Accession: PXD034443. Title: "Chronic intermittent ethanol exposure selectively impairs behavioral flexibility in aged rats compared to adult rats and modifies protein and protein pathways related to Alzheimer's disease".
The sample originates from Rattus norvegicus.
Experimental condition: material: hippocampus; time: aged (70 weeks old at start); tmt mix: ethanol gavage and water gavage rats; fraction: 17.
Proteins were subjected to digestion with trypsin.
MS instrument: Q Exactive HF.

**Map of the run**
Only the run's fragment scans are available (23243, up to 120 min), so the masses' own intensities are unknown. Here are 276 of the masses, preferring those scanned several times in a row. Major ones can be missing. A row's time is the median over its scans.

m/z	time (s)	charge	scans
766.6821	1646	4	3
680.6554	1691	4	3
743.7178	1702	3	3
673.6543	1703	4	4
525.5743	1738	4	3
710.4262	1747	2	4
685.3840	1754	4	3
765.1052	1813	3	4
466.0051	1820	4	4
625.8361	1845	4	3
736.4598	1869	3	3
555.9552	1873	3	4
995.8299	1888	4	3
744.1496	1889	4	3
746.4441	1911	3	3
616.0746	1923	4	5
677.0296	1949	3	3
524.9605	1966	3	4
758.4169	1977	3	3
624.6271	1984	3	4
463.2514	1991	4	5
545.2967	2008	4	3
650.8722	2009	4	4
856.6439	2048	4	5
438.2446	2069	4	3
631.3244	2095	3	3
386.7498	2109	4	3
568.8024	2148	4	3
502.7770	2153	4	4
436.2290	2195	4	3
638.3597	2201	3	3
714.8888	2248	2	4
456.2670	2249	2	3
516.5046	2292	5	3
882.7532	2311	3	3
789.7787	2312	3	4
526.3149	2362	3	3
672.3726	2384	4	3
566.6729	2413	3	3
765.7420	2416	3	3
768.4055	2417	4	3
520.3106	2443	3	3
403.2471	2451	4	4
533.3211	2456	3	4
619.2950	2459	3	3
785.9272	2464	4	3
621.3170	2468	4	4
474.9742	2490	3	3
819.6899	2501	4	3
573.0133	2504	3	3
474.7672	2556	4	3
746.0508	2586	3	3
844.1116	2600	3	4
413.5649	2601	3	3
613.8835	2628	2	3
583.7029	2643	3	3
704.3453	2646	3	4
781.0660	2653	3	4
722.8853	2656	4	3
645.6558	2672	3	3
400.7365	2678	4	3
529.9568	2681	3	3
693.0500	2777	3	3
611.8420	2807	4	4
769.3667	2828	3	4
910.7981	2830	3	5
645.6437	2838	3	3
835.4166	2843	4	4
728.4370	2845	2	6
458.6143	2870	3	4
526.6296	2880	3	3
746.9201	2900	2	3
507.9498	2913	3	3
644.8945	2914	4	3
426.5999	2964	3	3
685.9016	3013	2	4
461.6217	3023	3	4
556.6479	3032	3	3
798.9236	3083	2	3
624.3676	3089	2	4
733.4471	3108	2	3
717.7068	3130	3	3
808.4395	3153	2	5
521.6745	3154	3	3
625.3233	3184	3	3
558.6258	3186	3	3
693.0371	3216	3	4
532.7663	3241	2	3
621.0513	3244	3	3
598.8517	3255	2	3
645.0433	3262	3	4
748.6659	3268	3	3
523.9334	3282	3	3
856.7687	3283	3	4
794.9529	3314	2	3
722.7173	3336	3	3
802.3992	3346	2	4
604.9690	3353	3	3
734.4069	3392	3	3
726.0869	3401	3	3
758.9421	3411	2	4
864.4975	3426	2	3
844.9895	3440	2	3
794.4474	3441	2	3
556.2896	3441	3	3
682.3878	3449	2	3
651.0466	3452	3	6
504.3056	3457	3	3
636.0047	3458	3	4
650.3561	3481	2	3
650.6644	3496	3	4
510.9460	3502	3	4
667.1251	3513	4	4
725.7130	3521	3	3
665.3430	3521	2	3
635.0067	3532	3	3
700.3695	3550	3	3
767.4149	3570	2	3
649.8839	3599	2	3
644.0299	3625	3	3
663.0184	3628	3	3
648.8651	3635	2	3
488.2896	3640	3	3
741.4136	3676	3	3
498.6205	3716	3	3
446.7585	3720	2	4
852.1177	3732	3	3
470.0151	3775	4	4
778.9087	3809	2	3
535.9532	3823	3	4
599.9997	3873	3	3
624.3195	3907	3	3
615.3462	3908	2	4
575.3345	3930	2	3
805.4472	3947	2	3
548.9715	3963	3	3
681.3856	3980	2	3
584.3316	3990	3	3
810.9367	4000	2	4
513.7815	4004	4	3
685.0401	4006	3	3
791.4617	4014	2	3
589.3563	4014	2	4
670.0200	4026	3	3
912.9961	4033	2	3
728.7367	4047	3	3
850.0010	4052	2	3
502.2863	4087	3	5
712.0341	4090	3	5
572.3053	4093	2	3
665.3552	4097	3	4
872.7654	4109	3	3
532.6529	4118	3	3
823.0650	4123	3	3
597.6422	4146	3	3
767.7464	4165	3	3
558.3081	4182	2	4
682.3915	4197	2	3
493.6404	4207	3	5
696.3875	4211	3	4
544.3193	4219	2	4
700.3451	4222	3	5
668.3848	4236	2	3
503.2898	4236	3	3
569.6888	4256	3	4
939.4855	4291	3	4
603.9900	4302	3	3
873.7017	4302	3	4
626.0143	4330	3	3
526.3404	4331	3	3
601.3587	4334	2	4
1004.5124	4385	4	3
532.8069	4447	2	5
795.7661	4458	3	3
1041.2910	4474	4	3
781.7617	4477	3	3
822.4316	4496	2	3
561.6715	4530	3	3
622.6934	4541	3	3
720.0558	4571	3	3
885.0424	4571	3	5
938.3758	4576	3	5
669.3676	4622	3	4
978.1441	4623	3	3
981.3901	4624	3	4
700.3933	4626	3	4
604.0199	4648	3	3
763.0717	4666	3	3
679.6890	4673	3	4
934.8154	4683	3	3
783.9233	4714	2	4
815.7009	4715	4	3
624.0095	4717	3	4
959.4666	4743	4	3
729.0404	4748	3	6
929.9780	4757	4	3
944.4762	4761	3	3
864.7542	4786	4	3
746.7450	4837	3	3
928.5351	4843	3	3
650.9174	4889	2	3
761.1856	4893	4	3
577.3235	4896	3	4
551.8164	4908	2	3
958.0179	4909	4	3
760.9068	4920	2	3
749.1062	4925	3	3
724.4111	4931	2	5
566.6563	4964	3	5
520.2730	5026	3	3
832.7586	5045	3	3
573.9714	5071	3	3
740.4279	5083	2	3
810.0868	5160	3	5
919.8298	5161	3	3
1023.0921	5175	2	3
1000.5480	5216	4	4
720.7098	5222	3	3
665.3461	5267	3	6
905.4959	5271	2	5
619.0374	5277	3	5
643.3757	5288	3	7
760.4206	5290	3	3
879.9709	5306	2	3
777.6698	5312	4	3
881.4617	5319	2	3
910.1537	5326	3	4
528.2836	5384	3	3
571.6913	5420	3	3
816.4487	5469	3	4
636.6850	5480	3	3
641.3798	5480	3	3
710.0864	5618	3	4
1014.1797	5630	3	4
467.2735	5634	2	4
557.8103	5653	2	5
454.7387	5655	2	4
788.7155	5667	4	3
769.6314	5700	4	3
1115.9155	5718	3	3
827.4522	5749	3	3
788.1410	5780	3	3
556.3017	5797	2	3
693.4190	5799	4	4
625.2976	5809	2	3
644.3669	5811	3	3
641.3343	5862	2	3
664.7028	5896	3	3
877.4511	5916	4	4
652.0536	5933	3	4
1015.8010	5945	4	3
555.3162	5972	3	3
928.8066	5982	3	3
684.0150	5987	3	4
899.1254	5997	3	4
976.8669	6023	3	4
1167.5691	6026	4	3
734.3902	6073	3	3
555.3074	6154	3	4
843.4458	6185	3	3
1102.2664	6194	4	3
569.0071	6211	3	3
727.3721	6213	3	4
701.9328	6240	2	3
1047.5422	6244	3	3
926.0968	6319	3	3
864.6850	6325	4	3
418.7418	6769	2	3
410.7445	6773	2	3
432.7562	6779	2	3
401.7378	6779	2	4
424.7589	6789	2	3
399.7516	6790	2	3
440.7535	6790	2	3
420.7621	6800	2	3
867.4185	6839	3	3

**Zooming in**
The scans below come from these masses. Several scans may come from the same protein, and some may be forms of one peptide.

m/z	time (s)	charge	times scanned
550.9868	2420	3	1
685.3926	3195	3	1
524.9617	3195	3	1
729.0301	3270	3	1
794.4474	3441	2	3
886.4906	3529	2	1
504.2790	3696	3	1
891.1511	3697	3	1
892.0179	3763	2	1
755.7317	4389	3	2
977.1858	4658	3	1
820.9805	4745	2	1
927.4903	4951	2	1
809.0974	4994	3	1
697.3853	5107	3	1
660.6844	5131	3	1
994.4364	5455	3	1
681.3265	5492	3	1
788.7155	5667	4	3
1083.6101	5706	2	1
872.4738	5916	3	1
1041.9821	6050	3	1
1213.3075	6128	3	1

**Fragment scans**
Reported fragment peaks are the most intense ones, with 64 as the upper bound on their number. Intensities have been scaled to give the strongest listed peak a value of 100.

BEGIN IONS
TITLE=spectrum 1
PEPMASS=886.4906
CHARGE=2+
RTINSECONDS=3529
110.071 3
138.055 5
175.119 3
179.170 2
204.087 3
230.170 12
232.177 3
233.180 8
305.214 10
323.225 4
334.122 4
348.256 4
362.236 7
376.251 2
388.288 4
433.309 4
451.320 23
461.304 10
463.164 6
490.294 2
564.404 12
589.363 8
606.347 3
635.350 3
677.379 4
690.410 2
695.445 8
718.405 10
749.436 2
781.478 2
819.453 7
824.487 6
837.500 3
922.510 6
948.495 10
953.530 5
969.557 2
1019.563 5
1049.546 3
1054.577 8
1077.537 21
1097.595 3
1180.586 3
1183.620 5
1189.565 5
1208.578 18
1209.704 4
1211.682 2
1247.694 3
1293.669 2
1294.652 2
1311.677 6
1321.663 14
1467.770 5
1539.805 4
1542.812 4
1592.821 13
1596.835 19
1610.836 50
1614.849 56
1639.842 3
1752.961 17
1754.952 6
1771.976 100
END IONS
Fragment annotation: y1 at 451.320 | y2 at 564.404 | y3 at 695.445 | y4 at 824.487 | y5 at 953.530 | y6 at 1054.577 | y7 at 1183.620 | y8 at 1311.677 | b1 at 362.236 | b2 at 461.304 | b3 at 589.363 | b4 at 718.405 | b5 at 819.453 | b6 at 948.495 | b7 at 1077.537 | b8 at 1208.578 | b9 at 1321.663 | y8-H2O at 1293.669 | y8-NH3 at 1294.652 | a2 at 433.309 | a4 at 690.410 | a7 at 1049.546 | a8 at 1180.586 | parent at 1771.976 | whole tag at 305.214
Potential peptides:
  (tmtpro)-GVQETEEMLK(tmtpro) - 99%
Source protein: Mitochondrial ubiquitin ligase activator of NFKB 1 (Mul1, A6ITH8)

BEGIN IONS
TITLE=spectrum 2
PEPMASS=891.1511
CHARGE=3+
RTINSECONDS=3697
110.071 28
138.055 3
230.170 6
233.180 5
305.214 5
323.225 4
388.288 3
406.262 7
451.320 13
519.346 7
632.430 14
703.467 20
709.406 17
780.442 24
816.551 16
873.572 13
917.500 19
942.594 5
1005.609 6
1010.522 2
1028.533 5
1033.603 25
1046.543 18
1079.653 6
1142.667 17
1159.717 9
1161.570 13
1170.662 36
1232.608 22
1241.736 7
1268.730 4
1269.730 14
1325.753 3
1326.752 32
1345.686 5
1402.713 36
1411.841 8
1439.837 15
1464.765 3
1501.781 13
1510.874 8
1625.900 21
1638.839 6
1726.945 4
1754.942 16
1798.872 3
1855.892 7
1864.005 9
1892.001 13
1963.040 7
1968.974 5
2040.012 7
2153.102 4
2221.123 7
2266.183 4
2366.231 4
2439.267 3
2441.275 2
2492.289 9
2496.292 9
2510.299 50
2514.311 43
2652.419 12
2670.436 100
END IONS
Fragment annotation: y1 at 451.320 | y3 at 709.406 | y4 at 780.442 | y5 at 917.500 | y6 at 1046.543 | y7 at 1161.570 | y8 at 1232.608 | y9 at 1345.686 | y10 at 1402.713 | y11 at 1501.781 | y12 at 1638.839 | y13 at 1798.872 | y14 at 1855.892 | y15 at 1968.974 | y16 at 2040.012 | y17 at 2153.102 | y18 at 2266.183 | b1 at 406.262 | b2 at 519.346 | b3 at 632.430 | b4 at 703.467 | b5 at 816.551 | b6 at 873.572 | b7 at 1033.603 | b8 at 1170.662 | b9 at 1269.730 | b10 at 1326.752 | b11 at 1439.837 | b12 at 1510.874 | b13 at 1625.900 | b14 at 1754.942 | b15 at 1892.001 | b16 at 1963.040 | b18 at 2221.123 | y6-H2O at 1028.533 | a7 at 1005.609 | a8 at 1142.667 | a9 at 1241.736 | a11 at 1411.841 | a14 at 1726.945 | a15 at 1864.005 | H immonium at 110.071 | whole tag at 305.214
Potential peptides:
  (tmtpro)-TLLALGC(cam)HVGIADEHAEEK(tmtpro) - 99%
Source protein: Ryanodine receptor 2 (Ryr2, B0LPN4)

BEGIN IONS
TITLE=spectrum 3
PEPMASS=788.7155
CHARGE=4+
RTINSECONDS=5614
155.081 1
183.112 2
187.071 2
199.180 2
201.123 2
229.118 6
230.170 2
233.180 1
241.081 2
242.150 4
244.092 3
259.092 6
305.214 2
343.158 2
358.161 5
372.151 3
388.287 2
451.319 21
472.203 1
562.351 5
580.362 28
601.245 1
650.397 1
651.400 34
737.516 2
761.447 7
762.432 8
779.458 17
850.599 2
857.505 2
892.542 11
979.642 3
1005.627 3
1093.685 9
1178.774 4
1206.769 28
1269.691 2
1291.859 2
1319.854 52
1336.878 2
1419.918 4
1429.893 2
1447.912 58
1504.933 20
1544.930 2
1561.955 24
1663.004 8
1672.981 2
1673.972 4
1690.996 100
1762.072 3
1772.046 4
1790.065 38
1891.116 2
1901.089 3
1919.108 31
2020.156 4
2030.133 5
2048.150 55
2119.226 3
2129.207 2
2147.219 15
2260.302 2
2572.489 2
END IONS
Fragment annotation: y1 at 451.319 | y2 at 580.362 | y3 at 651.400 | y4 at 779.458 | y5 at 892.542 | y6 at 1005.627 | b1 at 737.516 | b2 at 850.599 | b3 at 979.642 | b4 at 1093.685 | b5 at 1206.769 | b6 at 1319.854 | b7 at 1447.912 | b8 at 1504.933 | b9 at 1561.955 | b10 at 1690.996 | b11 at 1790.065 | b12 at 1919.108 | b13 at 2048.150 | b14 at 2147.219 | b15 at 2260.302 | b18 at 2572.489 | y2-H2O at 562.351 | y4-H2O at 761.447 | y4-NH3 at 762.432 | b7-H2O at 1429.893 | b9-NH3 at 1544.930 | b10-H2O at 1672.981 | b10-NH3 at 1673.972 | b11-H2O at 1772.046 | b12-H2O at 1901.089 | b13-H2O at 2030.133 | b14-H2O at 2129.207 | a5 at 1178.774 | a6 at 1291.859 | a7 at 1419.918 | a10 at 1663.004 | a11 at 1762.072 | a12 at 1891.116 | a13 at 2020.156 | a14 at 2119.226 | internal GE at 187.071 | internal EV-CO at 201.123 | internal EV at 229.118 | internal EE-H2O at 241.081 | internal LQ at 242.150 | internal EN at 244.092 | internal EE at 259.092 | internal GGEV at 343.158 | internal EVE at 358.161 | internal QGGE at 372.151 | whole tag at 305.214
Potential peptides:
  (tmtpro)-K(tmtpro)LENLLQGGEVEEVILQAEK(tmtpro) - 99%
Source protein: NADH dehydrogenase [ubiquinone] 1 alpha subcomplex subunit 5 (Ndufa5, Q63362)

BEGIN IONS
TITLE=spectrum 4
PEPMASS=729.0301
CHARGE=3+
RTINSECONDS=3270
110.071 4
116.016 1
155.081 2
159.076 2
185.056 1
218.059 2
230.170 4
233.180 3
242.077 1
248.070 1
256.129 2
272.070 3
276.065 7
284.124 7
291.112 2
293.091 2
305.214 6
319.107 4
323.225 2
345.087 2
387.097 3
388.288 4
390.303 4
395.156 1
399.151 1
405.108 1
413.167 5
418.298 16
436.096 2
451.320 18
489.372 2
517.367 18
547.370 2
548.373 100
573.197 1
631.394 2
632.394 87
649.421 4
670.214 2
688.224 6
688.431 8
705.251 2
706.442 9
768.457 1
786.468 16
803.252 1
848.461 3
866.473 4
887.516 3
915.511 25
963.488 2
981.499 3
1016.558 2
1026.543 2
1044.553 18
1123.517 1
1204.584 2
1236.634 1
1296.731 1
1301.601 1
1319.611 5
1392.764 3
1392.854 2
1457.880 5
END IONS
Fragment annotation: y1 at 451.320 | y2 at 548.373 | y3 at 649.421 | y4 at 706.442 | y5 at 866.473 | y6 at 981.499 | b1 at 418.298 | b2 at 517.367 | b3 at 632.394 | b5 at 786.468 | b6 at 915.511 | b7 at 1044.553 | b8 at 1204.584 | b9 at 1319.611 | y4-H2O at 688.431 | y5-H2O at 848.461 | y6-H2O at 963.488 | y7-H2O at 1123.517 | b5-H2O at 768.457 | b7-H2O at 1026.543 | b9-H2O at 1301.601 | a1 at 390.303 | a2 at 489.372 | a6 at 887.516 | a7 at 1016.558 | internal PG at 155.081 | internal GT at 159.076 | internal C(cam)G at 218.059 | internal C(cam)D-CO at 248.070 | internal GTP at 256.129 | internal C(cam)D at 276.065 | internal PGE at 284.124 | internal C(cam)GT at 319.107 | internal EC(cam)D-H2O at 387.097 | internal DPGE at 399.151 | internal EC(cam)D at 405.108 | internal PGEE at 413.167 | internal C(cam)DC(cam) at 436.096 | internal PGEEC(cam) at 573.197 | internal PGEEC(cam)D at 688.224 | whole tag at 305.214
Potential peptides:
  (tmtpro)-LVDPGEEC(cam)DC(cam)GTPK(tmtpro) - 99%
Source protein: ADAM metallopeptidase domain 9 (Adam9, A0ABK0LPS1)

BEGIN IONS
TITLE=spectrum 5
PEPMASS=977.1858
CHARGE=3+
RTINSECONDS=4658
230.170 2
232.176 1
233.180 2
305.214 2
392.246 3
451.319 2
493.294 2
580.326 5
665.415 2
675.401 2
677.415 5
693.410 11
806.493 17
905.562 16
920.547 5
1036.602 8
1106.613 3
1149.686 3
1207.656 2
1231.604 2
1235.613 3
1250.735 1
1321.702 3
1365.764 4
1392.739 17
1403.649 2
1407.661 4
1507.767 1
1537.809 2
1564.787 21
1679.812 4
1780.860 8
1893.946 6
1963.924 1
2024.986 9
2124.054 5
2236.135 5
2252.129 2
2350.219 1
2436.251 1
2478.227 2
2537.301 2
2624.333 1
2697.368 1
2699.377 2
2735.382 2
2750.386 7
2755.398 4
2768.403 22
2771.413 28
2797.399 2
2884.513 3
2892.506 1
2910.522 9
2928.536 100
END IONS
Fragment annotation: y1 at 451.319 | y3 at 677.415 | y5 at 920.547 | y7 at 1106.613 | y8 at 1207.656 | y9 at 1321.702 | y10 at 1392.739 | y11 at 1507.767 | y12 at 1564.787 | y13 at 1679.812 | y14 at 1780.860 | y15 at 1893.946 | y16 at 2024.986 | y17 at 2124.054 | b1 at 392.246 | b2 at 493.294 | b3 at 580.326 | b4 at 693.410 | b5 at 806.493 | b6 at 905.562 | b7 at 1036.602 | b8 at 1149.686 | b9 at 1250.735 | b10 at 1365.764 | b12 at 1537.809 | b4-H2O at 675.401 | b21-NH3++ at 1231.604 | a4 at 665.415 | whole tag at 305.214
Potential peptides:
  (tmtpro)-STSILVMLTDGDANTGESRPEK(tmtpro) - 99%
Source protein: Inter-alpha-trypsin inhibitor heavy chain H3 (Itih3, Q63416)

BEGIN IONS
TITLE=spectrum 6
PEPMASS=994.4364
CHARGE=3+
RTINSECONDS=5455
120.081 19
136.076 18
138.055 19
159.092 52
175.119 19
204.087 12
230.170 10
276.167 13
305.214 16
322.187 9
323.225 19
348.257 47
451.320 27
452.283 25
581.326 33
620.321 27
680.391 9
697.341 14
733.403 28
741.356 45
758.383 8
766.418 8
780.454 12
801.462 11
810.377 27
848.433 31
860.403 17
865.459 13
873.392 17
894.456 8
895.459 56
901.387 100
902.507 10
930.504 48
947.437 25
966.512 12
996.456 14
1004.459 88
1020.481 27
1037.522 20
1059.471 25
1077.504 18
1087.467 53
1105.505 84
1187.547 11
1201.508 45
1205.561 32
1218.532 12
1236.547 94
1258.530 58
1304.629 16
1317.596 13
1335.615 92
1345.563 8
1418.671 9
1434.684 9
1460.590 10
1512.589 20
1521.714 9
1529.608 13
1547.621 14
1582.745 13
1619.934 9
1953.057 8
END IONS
Fragment annotation: y1 at 175.119 | y2 at 322.187 | y5 at 697.341 | y6 at 860.403 | y7 at 947.437 | y8 at 1004.459 | y9 at 1105.505 | y10 at 1236.547 | y11 at 1335.615 | y12 at 1434.684 | y13 at 1521.714 | b1 at 452.283 | b2 at 581.326 | b3 at 741.356 | b4 at 901.387 | b5 at 1087.467 | b6 at 1201.508 | b7 at 1258.530 | b8 at 1345.563 | b9 at 1460.590 | b10 at 1547.621 | y10-H2O at 1218.532 | y11-H2O at 1317.596 | b10-H2O at 1529.608 | a4 at 873.392 | a5 at 1059.471 | F immonium at 120.081 | Y immonium at 136.076 | W immonium at 159.092 | whole tag at 305.214
Potential peptides:
  (tmtpro)-FEC(cam)C(cam)WNGSDSVVMTGSYNNFFR - 99%
Source protein: Serine/threonine-protein phosphatase 2A 55 kDa regulatory subunit B alpha isoform (Ppp2r2a, P36876)

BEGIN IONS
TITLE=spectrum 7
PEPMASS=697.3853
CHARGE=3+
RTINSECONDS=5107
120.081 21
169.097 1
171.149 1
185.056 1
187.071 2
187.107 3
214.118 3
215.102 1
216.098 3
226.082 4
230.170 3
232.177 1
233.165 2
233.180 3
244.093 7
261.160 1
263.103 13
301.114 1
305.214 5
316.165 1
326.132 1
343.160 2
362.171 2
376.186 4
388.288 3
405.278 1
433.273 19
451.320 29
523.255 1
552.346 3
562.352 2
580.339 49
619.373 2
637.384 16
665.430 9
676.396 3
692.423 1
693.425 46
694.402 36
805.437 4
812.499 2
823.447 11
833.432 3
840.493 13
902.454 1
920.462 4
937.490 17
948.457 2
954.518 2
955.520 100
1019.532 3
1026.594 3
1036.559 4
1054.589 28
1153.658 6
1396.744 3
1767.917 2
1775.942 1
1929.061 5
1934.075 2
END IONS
Fragment annotation: y1 at 451.320 | y3 at 637.384 | y4 at 694.402 | y5 at 823.447 | y6 at 937.490 | y7 at 1036.559 | b1 at 433.273 | b2 at 580.339 | b3 at 693.425 | b4 at 840.493 | b5 at 955.520 | b6 at 1054.589 | b7 at 1153.658 | b9 at 1396.744 | y2-H2O at 562.352 | y3-H2O at 619.373 | y5-H2O at 805.437 | y6-NH3 at 920.462 | y7-NH3 at 1019.532 | b3-NH3 at 676.396 | a1 at 405.278 | a2 at 552.346 | a3 at 665.430 | a4 at 812.499 | a6 at 1026.594 | internal EG at 187.071 | internal DV-CO at 187.107 | internal VN at 214.118 | internal DV at 215.102 | internal NE-CO at 216.098 | internal NE-H2O at 226.082 | internal FI-CO at 233.165 | internal NE at 244.093 | internal FI at 261.160 | internal FD at 263.103 | internal NEG at 301.114 | internal VNE at 343.160 | internal FDV at 362.171 | internal IFD at 376.186 | internal FIFD at 523.255 | F immonium at 120.081 | whole tag at 305.214
Potential peptides:
  (tmtpro)-QFIFDVVNEGGEK(tmtpro) - 99%
Source protein: Ryanodine receptor 2 (Ryr2, B0LPN4)

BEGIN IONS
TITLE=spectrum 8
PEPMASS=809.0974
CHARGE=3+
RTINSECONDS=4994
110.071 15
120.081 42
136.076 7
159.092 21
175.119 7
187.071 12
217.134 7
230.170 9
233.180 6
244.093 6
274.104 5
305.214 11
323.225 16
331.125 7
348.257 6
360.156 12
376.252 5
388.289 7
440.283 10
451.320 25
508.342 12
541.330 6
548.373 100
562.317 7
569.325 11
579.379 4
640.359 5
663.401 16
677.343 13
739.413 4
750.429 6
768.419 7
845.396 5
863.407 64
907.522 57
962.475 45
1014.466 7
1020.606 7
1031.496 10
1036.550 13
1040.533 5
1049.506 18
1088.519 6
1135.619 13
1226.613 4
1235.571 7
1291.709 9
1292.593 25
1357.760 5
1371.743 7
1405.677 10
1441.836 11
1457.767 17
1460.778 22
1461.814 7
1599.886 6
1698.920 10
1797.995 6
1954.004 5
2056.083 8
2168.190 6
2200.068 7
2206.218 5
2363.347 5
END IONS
Fragment annotation: y1 at 451.320 | y2 at 548.373 | y3 at 663.401 | y5 at 907.522 | y6 at 1020.606 | b1 at 376.252 | b3 at 562.317 | b4 at 677.343 | b6 at 863.407 | b7 at 962.475 | b8 at 1049.506 | b10 at 1235.571 | b11 at 1292.593 | b12 at 1405.677 | b6-H2O at 845.396 | b8-H2O at 1031.496 | b9-H2O at 1088.519 | a1 at 348.257 | internal GE at 187.071 | internal GEG at 244.093 | internal SGE at 274.104 | internal SGEG at 331.125 | internal PFD at 360.156 | F immonium at 120.081 | whole tag at 305.214
Potential peptides:
  (tmtpro)-AGEDGEVSGEGLLPFDPK(tmtpro) - 99%
Source protein: Activating signal cointegrator 1 complex subunit 3 (Ascc3, F1LPQ2)

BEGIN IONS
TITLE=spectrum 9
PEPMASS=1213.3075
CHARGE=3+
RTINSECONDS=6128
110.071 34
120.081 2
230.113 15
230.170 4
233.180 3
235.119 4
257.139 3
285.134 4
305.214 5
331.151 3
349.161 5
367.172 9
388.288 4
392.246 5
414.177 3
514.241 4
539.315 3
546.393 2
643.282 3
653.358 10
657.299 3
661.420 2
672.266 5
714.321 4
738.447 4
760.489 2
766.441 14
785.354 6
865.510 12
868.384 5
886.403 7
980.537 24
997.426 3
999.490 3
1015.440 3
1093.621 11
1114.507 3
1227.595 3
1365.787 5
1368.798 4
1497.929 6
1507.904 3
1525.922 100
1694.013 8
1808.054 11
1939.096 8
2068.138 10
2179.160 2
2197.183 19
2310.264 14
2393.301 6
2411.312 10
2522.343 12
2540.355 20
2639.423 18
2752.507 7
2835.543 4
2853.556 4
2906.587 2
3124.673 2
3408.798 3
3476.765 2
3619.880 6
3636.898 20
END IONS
Fragment annotation: y2 at 230.113 | y3 at 367.172 | y4 at 514.241 | y5 at 643.282 | y6 at 714.321 | y7 at 785.354 | y8 at 886.403 | y9 at 999.490 | y11 at 1227.595 | b1 at 392.246 | b2 at 539.315 | b3 at 653.358 | b4 at 766.441 | b5 at 865.510 | b6 at 980.537 | b7 at 1093.621 | b8 at 1525.922 | b10 at 1694.013 | b11 at 1808.054 | b12 at 1939.096 | b13 at 2068.138 | b14 at 2197.183 | b15 at 2310.264 | b16 at 2411.312 | b17 at 2540.355 | b18 at 2639.423 | b19 at 2752.507 | b20 at 2853.556 | b23 at 3124.673 | b25 at 3408.798 | y3-H2O at 349.161 | b8-H2O at 1507.904 | b14-H2O at 2179.160 | b16-H2O at 2393.301 | b17-H2O at 2522.343 | b20-H2O at 2835.543 | b21-H2O at 2906.587 | a4 at 738.447 | a8 at 1497.929 | internal HP at 235.119 | internal FH-CO at 257.139 | internal FH at 285.134 | internal EFH at 414.177 | internal IK(tmtpro) at 546.393 | internal DIK(tmtpro) at 661.420 | internal PANMEE at 672.266 | internal VDIK(tmtpro) at 760.489 | H immonium at 110.071 | F immonium at 120.081 | whole tag at 305.214
Potential peptides:
  (tmtpro)-SFNIVDIK(tmtpro)PANMEELTEVITAAEFHPN - 99%
Source protein: Serine/threonine-protein phosphatase 2A 55 kDa regulatory subunit B alpha isoform (Ppp2r2a, P36876)

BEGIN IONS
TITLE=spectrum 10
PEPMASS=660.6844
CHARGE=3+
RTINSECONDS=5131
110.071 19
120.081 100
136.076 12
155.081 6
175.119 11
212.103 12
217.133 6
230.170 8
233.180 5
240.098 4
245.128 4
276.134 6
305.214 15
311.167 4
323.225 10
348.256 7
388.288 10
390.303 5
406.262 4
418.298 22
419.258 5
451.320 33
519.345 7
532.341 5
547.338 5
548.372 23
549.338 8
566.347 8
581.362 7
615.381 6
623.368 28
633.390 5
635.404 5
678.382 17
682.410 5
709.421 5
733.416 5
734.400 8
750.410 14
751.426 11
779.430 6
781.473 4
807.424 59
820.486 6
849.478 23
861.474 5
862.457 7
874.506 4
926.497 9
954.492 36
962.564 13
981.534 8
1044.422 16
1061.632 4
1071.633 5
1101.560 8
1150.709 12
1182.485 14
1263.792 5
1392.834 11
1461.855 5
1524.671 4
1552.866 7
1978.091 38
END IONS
Fragment annotation: y1 at 451.320 | y2 at 566.347 | y3 at 623.368 | y4 at 751.426 | b1 at 418.298 | b2 at 549.338 | b3 at 678.382 | b4 at 807.424 | b5 at 954.492 | b6 at 1101.560 | y4-H2O at 733.416 | y4-NH3 at 734.400 | y5-H2O at 861.474 | y5-NH3 at 862.457 | a1 at 390.303 | a4 at 779.430 | a5 at 926.497 | internal FQ at 276.134 | F immonium at 120.081 | whole tag at 305.214
Potential peptides:
  (tmtpro)-IMEEFFQQGDK(tmtpro) - 99%
Source protein: 3',5'-cyclic-AMP phosphodiesterase 4B (Pde4b, P14646)

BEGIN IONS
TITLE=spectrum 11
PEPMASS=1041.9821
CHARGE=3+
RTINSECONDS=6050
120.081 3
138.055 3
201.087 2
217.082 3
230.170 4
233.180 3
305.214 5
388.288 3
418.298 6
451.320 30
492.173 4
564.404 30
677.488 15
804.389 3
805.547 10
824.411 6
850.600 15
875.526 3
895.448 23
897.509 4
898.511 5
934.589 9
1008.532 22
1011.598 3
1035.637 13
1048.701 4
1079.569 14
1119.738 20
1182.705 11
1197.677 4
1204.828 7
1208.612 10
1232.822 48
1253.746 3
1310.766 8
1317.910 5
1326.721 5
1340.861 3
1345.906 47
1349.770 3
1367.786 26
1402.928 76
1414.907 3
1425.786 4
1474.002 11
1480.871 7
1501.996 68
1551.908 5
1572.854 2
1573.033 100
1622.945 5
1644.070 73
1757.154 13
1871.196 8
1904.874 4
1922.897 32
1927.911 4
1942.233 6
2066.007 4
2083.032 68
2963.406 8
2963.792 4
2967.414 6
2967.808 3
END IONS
Fragment annotation: y1 at 451.320 | y2 at 564.404 | y3 at 677.488 | y4 at 805.547 | y5 at 934.589 | y6 at 1035.637 | y7 at 1182.705 | y8 at 1253.746 | y9 at 1310.766 | y10 at 1367.786 | y11 at 1480.871 | y12 at 1551.908 | y13 at 1622.945 | b1 at 418.298 | b2 at 850.600 | b4 at 1048.701 | b5 at 1119.738 | b6 at 1232.822 | b7 at 1345.906 | b8 at 1402.928 | b9 at 1501.996 | b10 at 1573.033 | b11 at 1644.070 | b12 at 1757.154 | b14 at 1871.196 | b15 at 1942.233 | y10-H2O at 1349.770 | a6 at 1204.828 | a7 at 1317.910 | a9 at 1474.002 | F immonium at 120.081 | whole tag at 305.214
Potential peptides:
  (tmtpro)-IK(tmtpro)PTALIGVAAIGGAFTEQILK(tmtpro) - 99%
Source protein: NADP-dependent malic enzyme (Me1, P13697)

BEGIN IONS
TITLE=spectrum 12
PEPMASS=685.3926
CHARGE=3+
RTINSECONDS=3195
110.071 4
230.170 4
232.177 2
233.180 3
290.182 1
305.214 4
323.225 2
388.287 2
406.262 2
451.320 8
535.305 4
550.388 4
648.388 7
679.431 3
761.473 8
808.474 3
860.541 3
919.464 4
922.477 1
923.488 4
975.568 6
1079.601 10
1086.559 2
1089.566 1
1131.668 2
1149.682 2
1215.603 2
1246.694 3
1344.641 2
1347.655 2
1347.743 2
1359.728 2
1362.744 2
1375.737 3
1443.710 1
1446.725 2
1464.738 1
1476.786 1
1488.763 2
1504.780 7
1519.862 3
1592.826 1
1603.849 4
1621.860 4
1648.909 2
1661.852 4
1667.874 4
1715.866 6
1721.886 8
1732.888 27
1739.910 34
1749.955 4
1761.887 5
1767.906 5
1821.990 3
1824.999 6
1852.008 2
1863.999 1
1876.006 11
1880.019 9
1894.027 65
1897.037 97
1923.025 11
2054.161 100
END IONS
Fragment annotation: y1 at 451.320 | y2 at 550.388 | y3 at 679.431 | y4 at 808.474 | y6 at 1079.601 | y10 at 1519.862 | y11 at 1648.909 | b1 at 406.262 | b2 at 535.305 | b3 at 648.388 | b4 at 761.473 | b5 at 860.541 | b6 at 975.568 | b7 at 1131.668 | b8 at 1246.694 | b9 at 1375.737 | b10 at 1504.780 | b11 at 1603.849 | a9 at 1347.743 | a10 at 1476.786 | parent at 2054.161 | whole tag at 305.214
Potential peptides:
  (tmtpro)-TELLVDRDEEVK(tmtpro) - 99%
Source protein: ethanolamine kinase (Etnk1, A6IMX1)

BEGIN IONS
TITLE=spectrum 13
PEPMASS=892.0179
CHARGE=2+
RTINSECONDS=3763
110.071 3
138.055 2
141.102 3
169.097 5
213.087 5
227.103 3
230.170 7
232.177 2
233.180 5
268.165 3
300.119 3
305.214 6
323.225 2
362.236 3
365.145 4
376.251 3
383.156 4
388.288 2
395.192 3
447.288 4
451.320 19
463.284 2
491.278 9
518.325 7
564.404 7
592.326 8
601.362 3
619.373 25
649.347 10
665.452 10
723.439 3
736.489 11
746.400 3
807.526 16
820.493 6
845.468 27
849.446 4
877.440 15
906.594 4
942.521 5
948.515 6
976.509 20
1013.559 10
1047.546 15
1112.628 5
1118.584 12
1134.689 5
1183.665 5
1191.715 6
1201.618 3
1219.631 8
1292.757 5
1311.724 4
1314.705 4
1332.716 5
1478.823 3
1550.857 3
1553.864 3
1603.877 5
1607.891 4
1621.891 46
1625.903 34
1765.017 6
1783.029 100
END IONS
Fragment annotation: y1 at 451.320 | y2 at 564.404 | y3 at 665.452 | y4 at 736.489 | y5 at 807.526 | y6 at 906.594 | y8 at 1134.689 | y9 at 1191.715 | y10 at 1292.757 | b1 at 362.236 | b2 at 491.278 | b3 at 592.326 | b4 at 649.347 | b5 at 746.400 | b6 at 877.440 | b7 at 976.509 | b8 at 1047.546 | b9 at 1118.584 | b10 at 1219.631 | b11 at 1332.716 | b10-H2O at 1201.618 | b11-H2O at 1314.705 | a2 at 463.284 | a6 at 849.446 | a7 at 948.515 | parent at 1783.029 | whole tag at 305.214
Potential peptides:
  (tmtpro)-GETGPMVAATLK(tmtpro) - 99%
Source protein: Ryanodine receptor 2 (Ryr2, B0LPN4)

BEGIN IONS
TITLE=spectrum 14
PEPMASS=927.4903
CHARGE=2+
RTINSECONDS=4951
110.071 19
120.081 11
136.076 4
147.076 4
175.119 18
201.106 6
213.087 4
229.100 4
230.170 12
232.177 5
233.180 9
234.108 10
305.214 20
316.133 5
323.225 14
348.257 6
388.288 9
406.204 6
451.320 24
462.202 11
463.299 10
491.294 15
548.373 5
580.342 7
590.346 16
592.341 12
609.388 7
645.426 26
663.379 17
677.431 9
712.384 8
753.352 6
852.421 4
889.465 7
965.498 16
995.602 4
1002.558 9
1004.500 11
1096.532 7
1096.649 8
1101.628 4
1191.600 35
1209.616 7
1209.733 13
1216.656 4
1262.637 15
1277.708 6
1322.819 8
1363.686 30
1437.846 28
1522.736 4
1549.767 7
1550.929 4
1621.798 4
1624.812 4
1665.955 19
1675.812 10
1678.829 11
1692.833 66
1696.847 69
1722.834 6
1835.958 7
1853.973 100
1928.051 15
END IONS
Fragment annotation: y1 at 175.119 | y6 at 753.352 | y7 at 852.421 | y8 at 965.498 | y10 at 1191.600 | y11 at 1262.637 | y12 at 1363.686 | b1 at 491.294 | b2 at 592.341 | b3 at 663.379 | b5 at 889.465 | b6 at 1002.558 | b7 at 1101.628 | a1 at 463.299 | parent at 1853.973 | F immonium at 120.081 | whole tag at 305.214
Potential peptides:
  (tmtpro)-WTAPELVTSFQDR - 99%
Source protein: non-specific serine/threonine protein kinase (Lmtk2, A0A8I5ZW62)

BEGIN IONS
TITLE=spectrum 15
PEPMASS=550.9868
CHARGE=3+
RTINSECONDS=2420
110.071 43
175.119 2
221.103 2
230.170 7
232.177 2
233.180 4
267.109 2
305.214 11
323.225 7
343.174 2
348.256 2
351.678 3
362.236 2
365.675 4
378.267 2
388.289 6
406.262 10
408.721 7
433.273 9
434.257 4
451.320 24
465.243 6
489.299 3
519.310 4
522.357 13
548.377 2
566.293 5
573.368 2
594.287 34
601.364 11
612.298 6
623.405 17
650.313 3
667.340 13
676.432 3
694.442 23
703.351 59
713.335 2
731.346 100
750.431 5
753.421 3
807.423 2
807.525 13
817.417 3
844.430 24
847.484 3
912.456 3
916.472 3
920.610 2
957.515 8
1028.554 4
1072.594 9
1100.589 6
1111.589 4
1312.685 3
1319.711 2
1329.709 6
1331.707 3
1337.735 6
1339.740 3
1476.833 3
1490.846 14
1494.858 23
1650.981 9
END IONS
Fragment annotation: y1 at 451.320 | y2 at 522.357 | y3 at 623.405 | y4 at 694.442 | y5 at 807.525 | y6 at 920.610 | b1 at 465.243 | b2 at 594.287 | b3 at 731.346 | b4 at 844.430 | b5 at 957.515 | b6 at 1028.554 | y4-H2O at 676.432 | b3-H2O at 713.335 | b7-H2O at 1111.589 | a2 at 566.293 | a3 at 703.351 | internal EH at 267.109 | H immonium at 110.071 | whole tag at 305.214
Potential peptides:
  (tmtpro)-C(cam)EHLLATAK(tmtpro) - 99%
Source protein: peptidylprolyl isomerase (Fkbp15, A0A8I6A7U0)

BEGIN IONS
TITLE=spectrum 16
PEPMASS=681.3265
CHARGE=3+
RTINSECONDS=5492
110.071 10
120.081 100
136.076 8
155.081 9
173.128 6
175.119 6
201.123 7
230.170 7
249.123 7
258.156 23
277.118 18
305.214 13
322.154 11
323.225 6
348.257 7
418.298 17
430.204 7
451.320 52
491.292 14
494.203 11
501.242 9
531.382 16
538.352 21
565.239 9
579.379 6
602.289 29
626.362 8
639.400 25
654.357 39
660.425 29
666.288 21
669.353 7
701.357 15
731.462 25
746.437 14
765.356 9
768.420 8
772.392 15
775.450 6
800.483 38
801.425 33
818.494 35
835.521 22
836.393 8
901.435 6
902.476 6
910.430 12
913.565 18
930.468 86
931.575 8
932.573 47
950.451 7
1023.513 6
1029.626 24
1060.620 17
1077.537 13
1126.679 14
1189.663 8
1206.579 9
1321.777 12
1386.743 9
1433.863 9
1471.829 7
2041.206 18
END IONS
Fragment annotation: y1 at 175.119 | y2 at 322.154 | y4 at 494.203 | y5 at 565.239 | y6 at 666.288 | y7 at 765.356 | y8 at 836.393 | b1 at 491.292 | b2 at 654.357 | b3 at 801.425 | b4 at 930.468 | b5 at 1077.537 | b6 at 1206.579 | y2-CH4SO at 258.156 | y4-CH4SO at 430.204 | y5-CH4SO at 501.242 | y6-CH4SO at 602.289 | y7-CH4SO at 701.357 | y8-CH4SO at 772.392 | y9-CH4SO at 901.435 | a2 at 626.362 | a4 at 902.476 | F immonium at 120.081 | Y immonium at 136.076 | whole tag at 305.214
Potential peptides:
  (tmtpro)-WYFEFEAVTAGDM(ox)R - 99%
Source protein: Ryanodine receptor 2 (Ryr2, B0LPN4)

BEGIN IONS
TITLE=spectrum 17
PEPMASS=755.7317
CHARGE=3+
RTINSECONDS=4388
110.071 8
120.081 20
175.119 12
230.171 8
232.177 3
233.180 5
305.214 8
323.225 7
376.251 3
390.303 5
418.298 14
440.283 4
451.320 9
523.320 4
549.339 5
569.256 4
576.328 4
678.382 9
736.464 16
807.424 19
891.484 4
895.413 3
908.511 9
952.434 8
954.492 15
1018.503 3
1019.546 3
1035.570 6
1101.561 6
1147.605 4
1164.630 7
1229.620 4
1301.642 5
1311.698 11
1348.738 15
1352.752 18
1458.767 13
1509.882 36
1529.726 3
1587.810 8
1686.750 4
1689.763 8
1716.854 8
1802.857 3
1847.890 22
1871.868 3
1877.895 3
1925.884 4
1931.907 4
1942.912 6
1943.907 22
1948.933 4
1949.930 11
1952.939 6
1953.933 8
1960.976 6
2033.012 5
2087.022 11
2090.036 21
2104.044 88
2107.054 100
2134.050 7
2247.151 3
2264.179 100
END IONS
Compared with scan 10, the neutral mass is about 285.14 Da heavier. Recurring here: that scan's b1, b2, b3, b4, b5 and b6. Shifted by that mass: scan 10's y1 to 736.464 (y3 here), y3 to 908.511 (y5 here).
Fragment annotation: y1 at 175.119 | y3 at 736.464 | y5 at 908.511 | y7 at 1164.630 | y8 at 1311.698 | y9 at 1458.767 | y10 at 1587.810 | y11 at 1716.854 | y12 at 1847.890 | b1 at 418.298 | b2 at 549.339 | b3 at 678.382 | b4 at 807.424 | b5 at 954.492 | b6 at 1101.561 | b7 at 1229.620 | b10 at 1529.726 | y5-NH3 at 891.484 | y6-NH3 at 1019.546 | y7-NH3 at 1147.605 | a1 at 390.303 | F immonium at 120.081 | whole tag at 305.214
Potential peptides:
  (tmtpro)-IMEEFFQQGDK(tmtpro)ER - 99%
Source protein: 3',5'-cyclic-AMP phosphodiesterase 4B (Pde4b, P14646)

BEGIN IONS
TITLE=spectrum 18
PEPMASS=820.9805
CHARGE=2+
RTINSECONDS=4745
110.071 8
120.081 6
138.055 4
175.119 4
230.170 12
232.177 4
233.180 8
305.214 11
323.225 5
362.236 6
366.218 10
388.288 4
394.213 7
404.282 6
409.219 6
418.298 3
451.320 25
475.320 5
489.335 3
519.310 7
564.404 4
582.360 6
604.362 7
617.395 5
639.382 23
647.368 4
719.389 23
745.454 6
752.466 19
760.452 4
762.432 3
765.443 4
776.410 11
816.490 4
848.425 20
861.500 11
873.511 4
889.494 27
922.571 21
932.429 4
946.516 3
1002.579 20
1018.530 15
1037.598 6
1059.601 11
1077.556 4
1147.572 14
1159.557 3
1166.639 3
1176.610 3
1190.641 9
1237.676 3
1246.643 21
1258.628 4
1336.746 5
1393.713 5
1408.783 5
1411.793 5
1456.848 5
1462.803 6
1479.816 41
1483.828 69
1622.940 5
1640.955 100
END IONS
Fragment annotation: y1 at 451.320 | y2 at 582.360 | y3 at 639.382 | y4 at 752.466 | y6 at 922.571 | y7 at 1037.598 | y8 at 1166.639 | b1 at 362.236 | b2 at 475.320 | b3 at 604.362 | b4 at 719.389 | b5 at 776.410 | b6 at 889.494 | b7 at 1002.579 | b8 at 1059.601 | b9 at 1190.641 | a6 at 861.500 | parent at 1640.955 | whole tag at 305.214
Potential peptides:
  (tmtpro)-GLEDGLLGMK(tmtpro) - 99%
Source protein: peptidylprolyl isomerase (Fkbp15, A0A8I6A7U0)

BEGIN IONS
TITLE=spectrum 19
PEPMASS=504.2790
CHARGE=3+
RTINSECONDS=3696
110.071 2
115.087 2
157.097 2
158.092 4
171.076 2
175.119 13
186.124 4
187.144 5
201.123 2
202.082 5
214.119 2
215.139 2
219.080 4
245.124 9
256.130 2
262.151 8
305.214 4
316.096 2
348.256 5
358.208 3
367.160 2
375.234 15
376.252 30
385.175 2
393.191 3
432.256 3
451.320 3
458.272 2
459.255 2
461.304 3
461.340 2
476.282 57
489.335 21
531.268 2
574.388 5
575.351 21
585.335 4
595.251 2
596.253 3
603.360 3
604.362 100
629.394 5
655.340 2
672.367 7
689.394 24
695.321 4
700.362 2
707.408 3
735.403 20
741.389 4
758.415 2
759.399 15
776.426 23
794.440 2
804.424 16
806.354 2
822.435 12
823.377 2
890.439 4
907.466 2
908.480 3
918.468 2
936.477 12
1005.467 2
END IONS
Fragment annotation: y1 at 175.119 | y2 at 262.151 | y3 at 375.234 | y4 at 476.282 | y5 at 575.351 | y6 at 689.394 | y7 at 776.426 | y8 at 907.466 | b1 at 376.252 | b2 at 489.335 | b3 at 604.362 | b4 at 735.403 | b5 at 822.435 | b6 at 936.477 | y1-NH3 at 158.092 | y2-NH3 at 245.124 | y3-NH3 at 358.208 | y4-H2O at 458.272 | y4-NH3 at 459.255 | y6-NH3 at 672.367 | y7-H2O at 758.415 | y7-NH3 at 759.399 | y8-NH3 at 890.439 | y9-NH3 at 1005.467 | b5-H2O at 804.424 | b6-H2O at 918.468 | a1 at 348.256 | a2 at 461.340 | a4 at 707.408 | a5 at 794.440 | a6 at 908.480 | internal NV-CO at 186.124 | internal TL-CO at 187.144 | internal VT at 201.123 | internal SN at 202.082 | internal NV at 214.119 | internal TL at 215.139 | internal MS at 219.080 | whole tag at 305.214
Potential peptides:
  (tmtpro)-AIDMSNVTLSR - 99%
Source protein: Ryanodine receptor 2 (Ryr2, B0LPN4)

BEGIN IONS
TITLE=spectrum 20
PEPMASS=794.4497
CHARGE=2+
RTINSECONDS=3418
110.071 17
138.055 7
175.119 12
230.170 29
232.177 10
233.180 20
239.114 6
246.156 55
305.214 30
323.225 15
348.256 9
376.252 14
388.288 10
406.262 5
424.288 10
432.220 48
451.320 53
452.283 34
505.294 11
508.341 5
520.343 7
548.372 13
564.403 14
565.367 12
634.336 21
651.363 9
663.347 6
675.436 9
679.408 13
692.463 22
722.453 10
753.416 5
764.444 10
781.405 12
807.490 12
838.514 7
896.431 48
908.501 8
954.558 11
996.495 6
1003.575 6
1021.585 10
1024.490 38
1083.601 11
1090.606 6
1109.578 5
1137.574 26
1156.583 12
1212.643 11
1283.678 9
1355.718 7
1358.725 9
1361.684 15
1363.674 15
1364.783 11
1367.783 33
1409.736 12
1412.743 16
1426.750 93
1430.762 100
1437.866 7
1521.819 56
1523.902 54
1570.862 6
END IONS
Fragment annotation: y1 at 451.320 | y2 at 564.403 | y3 at 692.463 | y4 at 807.490 | y5 at 954.558 | y6 at 1083.601 | y7 at 1212.643 | b1 at 376.252 | b2 at 505.294 | b3 at 634.336 | b4 at 781.405 | b5 at 896.431 | b6 at 1024.490 | b7 at 1137.574 | y3-NH3 at 675.436 | a1 at 348.256 | a6 at 996.495 | a7 at 1109.578 | whole tag at 305.214
Potential peptides:
  (tmtpro)-AEEFDQIK(tmtpro) - 99%
Source protein: Activating signal cointegrator 1 complex subunit 3 (Ascc3, F1LPQ2)

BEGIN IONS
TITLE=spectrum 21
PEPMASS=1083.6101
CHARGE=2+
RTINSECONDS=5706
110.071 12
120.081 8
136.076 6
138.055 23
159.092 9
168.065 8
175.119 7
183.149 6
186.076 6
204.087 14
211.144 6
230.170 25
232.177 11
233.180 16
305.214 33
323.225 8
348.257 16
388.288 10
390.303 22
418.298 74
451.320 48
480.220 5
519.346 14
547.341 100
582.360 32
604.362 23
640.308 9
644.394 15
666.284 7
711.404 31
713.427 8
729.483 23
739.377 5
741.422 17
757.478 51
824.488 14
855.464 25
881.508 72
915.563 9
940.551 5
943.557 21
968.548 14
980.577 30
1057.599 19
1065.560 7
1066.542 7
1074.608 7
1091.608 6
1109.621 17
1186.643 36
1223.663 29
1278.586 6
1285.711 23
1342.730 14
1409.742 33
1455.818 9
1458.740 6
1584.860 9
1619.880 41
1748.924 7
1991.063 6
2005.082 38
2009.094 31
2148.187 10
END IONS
Fragment annotation: y1 at 451.320 | y2 at 582.360 | y3 at 711.404 | y4 at 824.488 | y5 at 881.508 | y6 at 980.577 | y7 at 1109.621 | y8 at 1223.663 | y9 at 1409.742 | y11 at 1619.880 | y12 at 1748.924 | b1 at 418.298 | b2 at 547.341 | b3 at 644.394 | b4 at 757.478 | b5 at 943.557 | b6 at 1057.599 | b7 at 1186.643 | b8 at 1285.711 | b9 at 1342.730 | b10 at 1455.818 | b11 at 1584.860 | y7-H2O at 1091.608 | a1 at 390.303 | a2 at 519.346 | a4 at 729.483 | a5 at 915.563 | parent-H2O++ at 1074.608 | internal PI-CO at 183.149 | internal PI at 211.144 | internal PIWNE at 640.308 | internal PIWNEV at 739.377 | W immonium at 159.092 | whole tag at 305.214
Potential peptides:
  (tmtpro)-LEPIWNEVGLEMK(tmtpro) - 99%
Source protein: Protein disulfide-isomerase TMX3 (Tmx3, M0R402)

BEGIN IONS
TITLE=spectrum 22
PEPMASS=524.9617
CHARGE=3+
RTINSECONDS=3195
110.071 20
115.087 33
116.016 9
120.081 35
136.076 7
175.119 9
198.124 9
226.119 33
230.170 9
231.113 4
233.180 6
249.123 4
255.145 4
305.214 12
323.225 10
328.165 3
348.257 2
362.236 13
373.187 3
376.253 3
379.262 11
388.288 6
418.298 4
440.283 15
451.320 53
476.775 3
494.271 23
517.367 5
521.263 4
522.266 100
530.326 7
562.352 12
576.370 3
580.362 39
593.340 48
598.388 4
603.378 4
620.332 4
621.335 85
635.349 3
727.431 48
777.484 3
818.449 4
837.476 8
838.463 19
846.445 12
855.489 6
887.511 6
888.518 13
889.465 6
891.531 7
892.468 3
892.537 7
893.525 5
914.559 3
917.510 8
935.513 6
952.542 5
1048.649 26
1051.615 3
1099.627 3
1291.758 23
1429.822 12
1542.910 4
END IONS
Fragment annotation: y1 at 451.320 | y2 at 580.362 | y3 at 727.431 | y4 at 855.489 | y5 at 952.542 | y5++ at 476.775 | y6 at 1051.615 | b1 at 362.236 | b2 at 522.266 | b3 at 621.335 | b5 at 846.445 | y2-H2O at 562.352 | y4-H2O at 837.476 | y4-NH3 at 838.463 | y5-NH3 at 935.513 | a2 at 494.271 | a3 at 593.340 | a5 at 818.449 | internal PQ-CO at 198.124 | internal PQ at 226.119 | internal PQF at 373.187 | F immonium at 120.081 | whole tag at 305.214
Potential peptides:
  (tmtpro)-GC(cam)VPQFEK(tmtpro) - 99%
Source protein: Tetraspanin-5 (Tspan5, Q68VK5)

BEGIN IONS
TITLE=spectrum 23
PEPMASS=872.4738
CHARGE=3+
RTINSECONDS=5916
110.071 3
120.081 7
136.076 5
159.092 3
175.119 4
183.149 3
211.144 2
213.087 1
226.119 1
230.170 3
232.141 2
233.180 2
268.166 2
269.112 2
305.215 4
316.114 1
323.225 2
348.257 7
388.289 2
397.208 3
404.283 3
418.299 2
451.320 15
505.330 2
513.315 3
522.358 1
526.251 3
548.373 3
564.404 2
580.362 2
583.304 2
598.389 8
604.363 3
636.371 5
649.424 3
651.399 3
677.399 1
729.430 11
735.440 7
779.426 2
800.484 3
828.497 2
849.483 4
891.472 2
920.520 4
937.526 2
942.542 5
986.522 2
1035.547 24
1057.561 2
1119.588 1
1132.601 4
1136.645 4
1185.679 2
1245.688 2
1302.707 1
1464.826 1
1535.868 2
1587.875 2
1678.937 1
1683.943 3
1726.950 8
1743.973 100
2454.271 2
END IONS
Fragment annotation: y1 at 451.320 | y2 at 598.389 | y3 at 729.430 | y4 at 828.497 | y5 at 942.542 | b1 at 404.283 | b2 at 505.330 | b3 at 636.371 | b4 at 735.440 | b5 at 849.483 | b6 at 920.520 | b7 at 1035.547 | b8 at 1132.601 | b9 at 1245.688 | b10 at 1302.707 | internal PLG at 268.166 | internal GEE at 316.114 | internal ADPL at 397.208 | internal PLGEE at 526.251 | F immonium at 120.081 | whole tag at 305.215
Potential peptides:
  (tmtpro)-VTMVNADPLGEEINVMFK(tmtpro) - 99%
Source protein: Phosphatidylinositol 4-phosphate 3-kinase C2 domain-containing subunit alpha (Pik3c2a, D3ZTF6)

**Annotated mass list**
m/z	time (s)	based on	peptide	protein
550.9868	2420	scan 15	(tmtpro)-C(cam)EHLLATAK(tmtpro)	Fkbp15
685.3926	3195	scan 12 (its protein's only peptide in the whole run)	(tmtpro)-TELLVDRDEEVK(tmtpro)	Etnk1 (rests on one peptide)
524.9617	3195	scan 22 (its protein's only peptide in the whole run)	(tmtpro)-GC(cam)VPQFEK(tmtpro)	Tspan5 (rests on one peptide)
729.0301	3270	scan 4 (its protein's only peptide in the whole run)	(tmtpro)-LVDPGEEC(cam)DC(cam)GTPK(tmtpro)	Adam9 (rests on one peptide)
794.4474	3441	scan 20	(tmtpro)-AEEFDQIK(tmtpro)	Ascc3
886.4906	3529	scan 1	(tmtpro)-GVQETEEMLK(tmtpro)	Mul1
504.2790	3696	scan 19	(tmtpro)-AIDMSNVTLSR	Ryr2
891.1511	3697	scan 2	(tmtpro)-TLLALGC(cam)HVGIADEHAEEK(tmtpro)	Ryr2
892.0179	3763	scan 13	(tmtpro)-GETGPMVAATLK(tmtpro)	Ryr2
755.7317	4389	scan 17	(tmtpro)-IMEEFFQQGDK(tmtpro)ER	Pde4b
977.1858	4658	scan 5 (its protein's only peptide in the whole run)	(tmtpro)-STSILVMLTDGDANTGESRPEK(tmtpro)	Itih3 (rests on one peptide)
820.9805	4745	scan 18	(tmtpro)-GLEDGLLGMK(tmtpro)	Fkbp15
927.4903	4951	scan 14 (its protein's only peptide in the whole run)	(tmtpro)-WTAPELVTSFQDR	Lmtk2 (rests on one peptide)
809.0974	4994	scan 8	(tmtpro)-AGEDGEVSGEGLLPFDPK(tmtpro)	Ascc3
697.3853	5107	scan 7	(tmtpro)-QFIFDVVNEGGEK(tmtpro)	Ryr2
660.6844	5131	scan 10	(tmtpro)-IMEEFFQQGDK(tmtpro)	Pde4b
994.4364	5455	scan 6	(tmtpro)-FEC(cam)C(cam)WNGSDSVVMTGSYNNFFR	Ppp2r2a
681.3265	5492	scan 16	(tmtpro)-WYFEFEAVTAGDM(ox)R	Ryr2
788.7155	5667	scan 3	(tmtpro)-K(tmtpro)LENLLQGGEVEEVILQAEK(tmtpro)	Ndufa5
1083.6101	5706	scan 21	(tmtpro)-LEPIWNEVGLEMK(tmtpro)	Tmx3
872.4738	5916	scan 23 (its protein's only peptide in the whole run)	(tmtpro)-VTMVNADPLGEEINVMFK(tmtpro)	Pik3c2a (rests on one peptide)
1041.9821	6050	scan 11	(tmtpro)-IK(tmtpro)PTALIGVAAIGGAFTEQILK(tmtpro)	Me1
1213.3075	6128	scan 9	(tmtpro)-SFNIVDIK(tmtpro)PANMEELTEVITAAEFHPN	Ppp2r2a

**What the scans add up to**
- Scans 2, 7, 13, 16 and 19: 5 peptides of Ryanodine receptor 2 (Ryr2, B0LPN4). These scans cover residues 935-953, 1094-1107, 2817-2827, 3737-3748 and 4159-4171 of its 4955 residues.
- Scans 6 and 9: 2 peptides of Serine/threonine-protein phosphatase 2A 55 kDa regulatory subunit B alpha isoform (Ppp2r2a, P36876). These scans cover residues 211-237 and 346-367 of its 447 residues.
- Scans 8 and 20: 2 peptides of Activating signal cointegrator 1 complex subunit 3 (Ascc3, F1LPQ2). These scans cover residues 354-371 and 1019-1026 of its 2197 residues.
- Scans 10 and 17: 2 peptides of 3',5'-cyclic-AMP phosphodiesterase 4B (Pde4b, P14646). These scans cover residues 582-594 of its 736 residues.
- Scans 15 and 18: 2 peptides of peptidylprolyl isomerase (Fkbp15, A0A8I6A7U0). These scans cover residues 240-249 and 809-817 of its 1215 residues.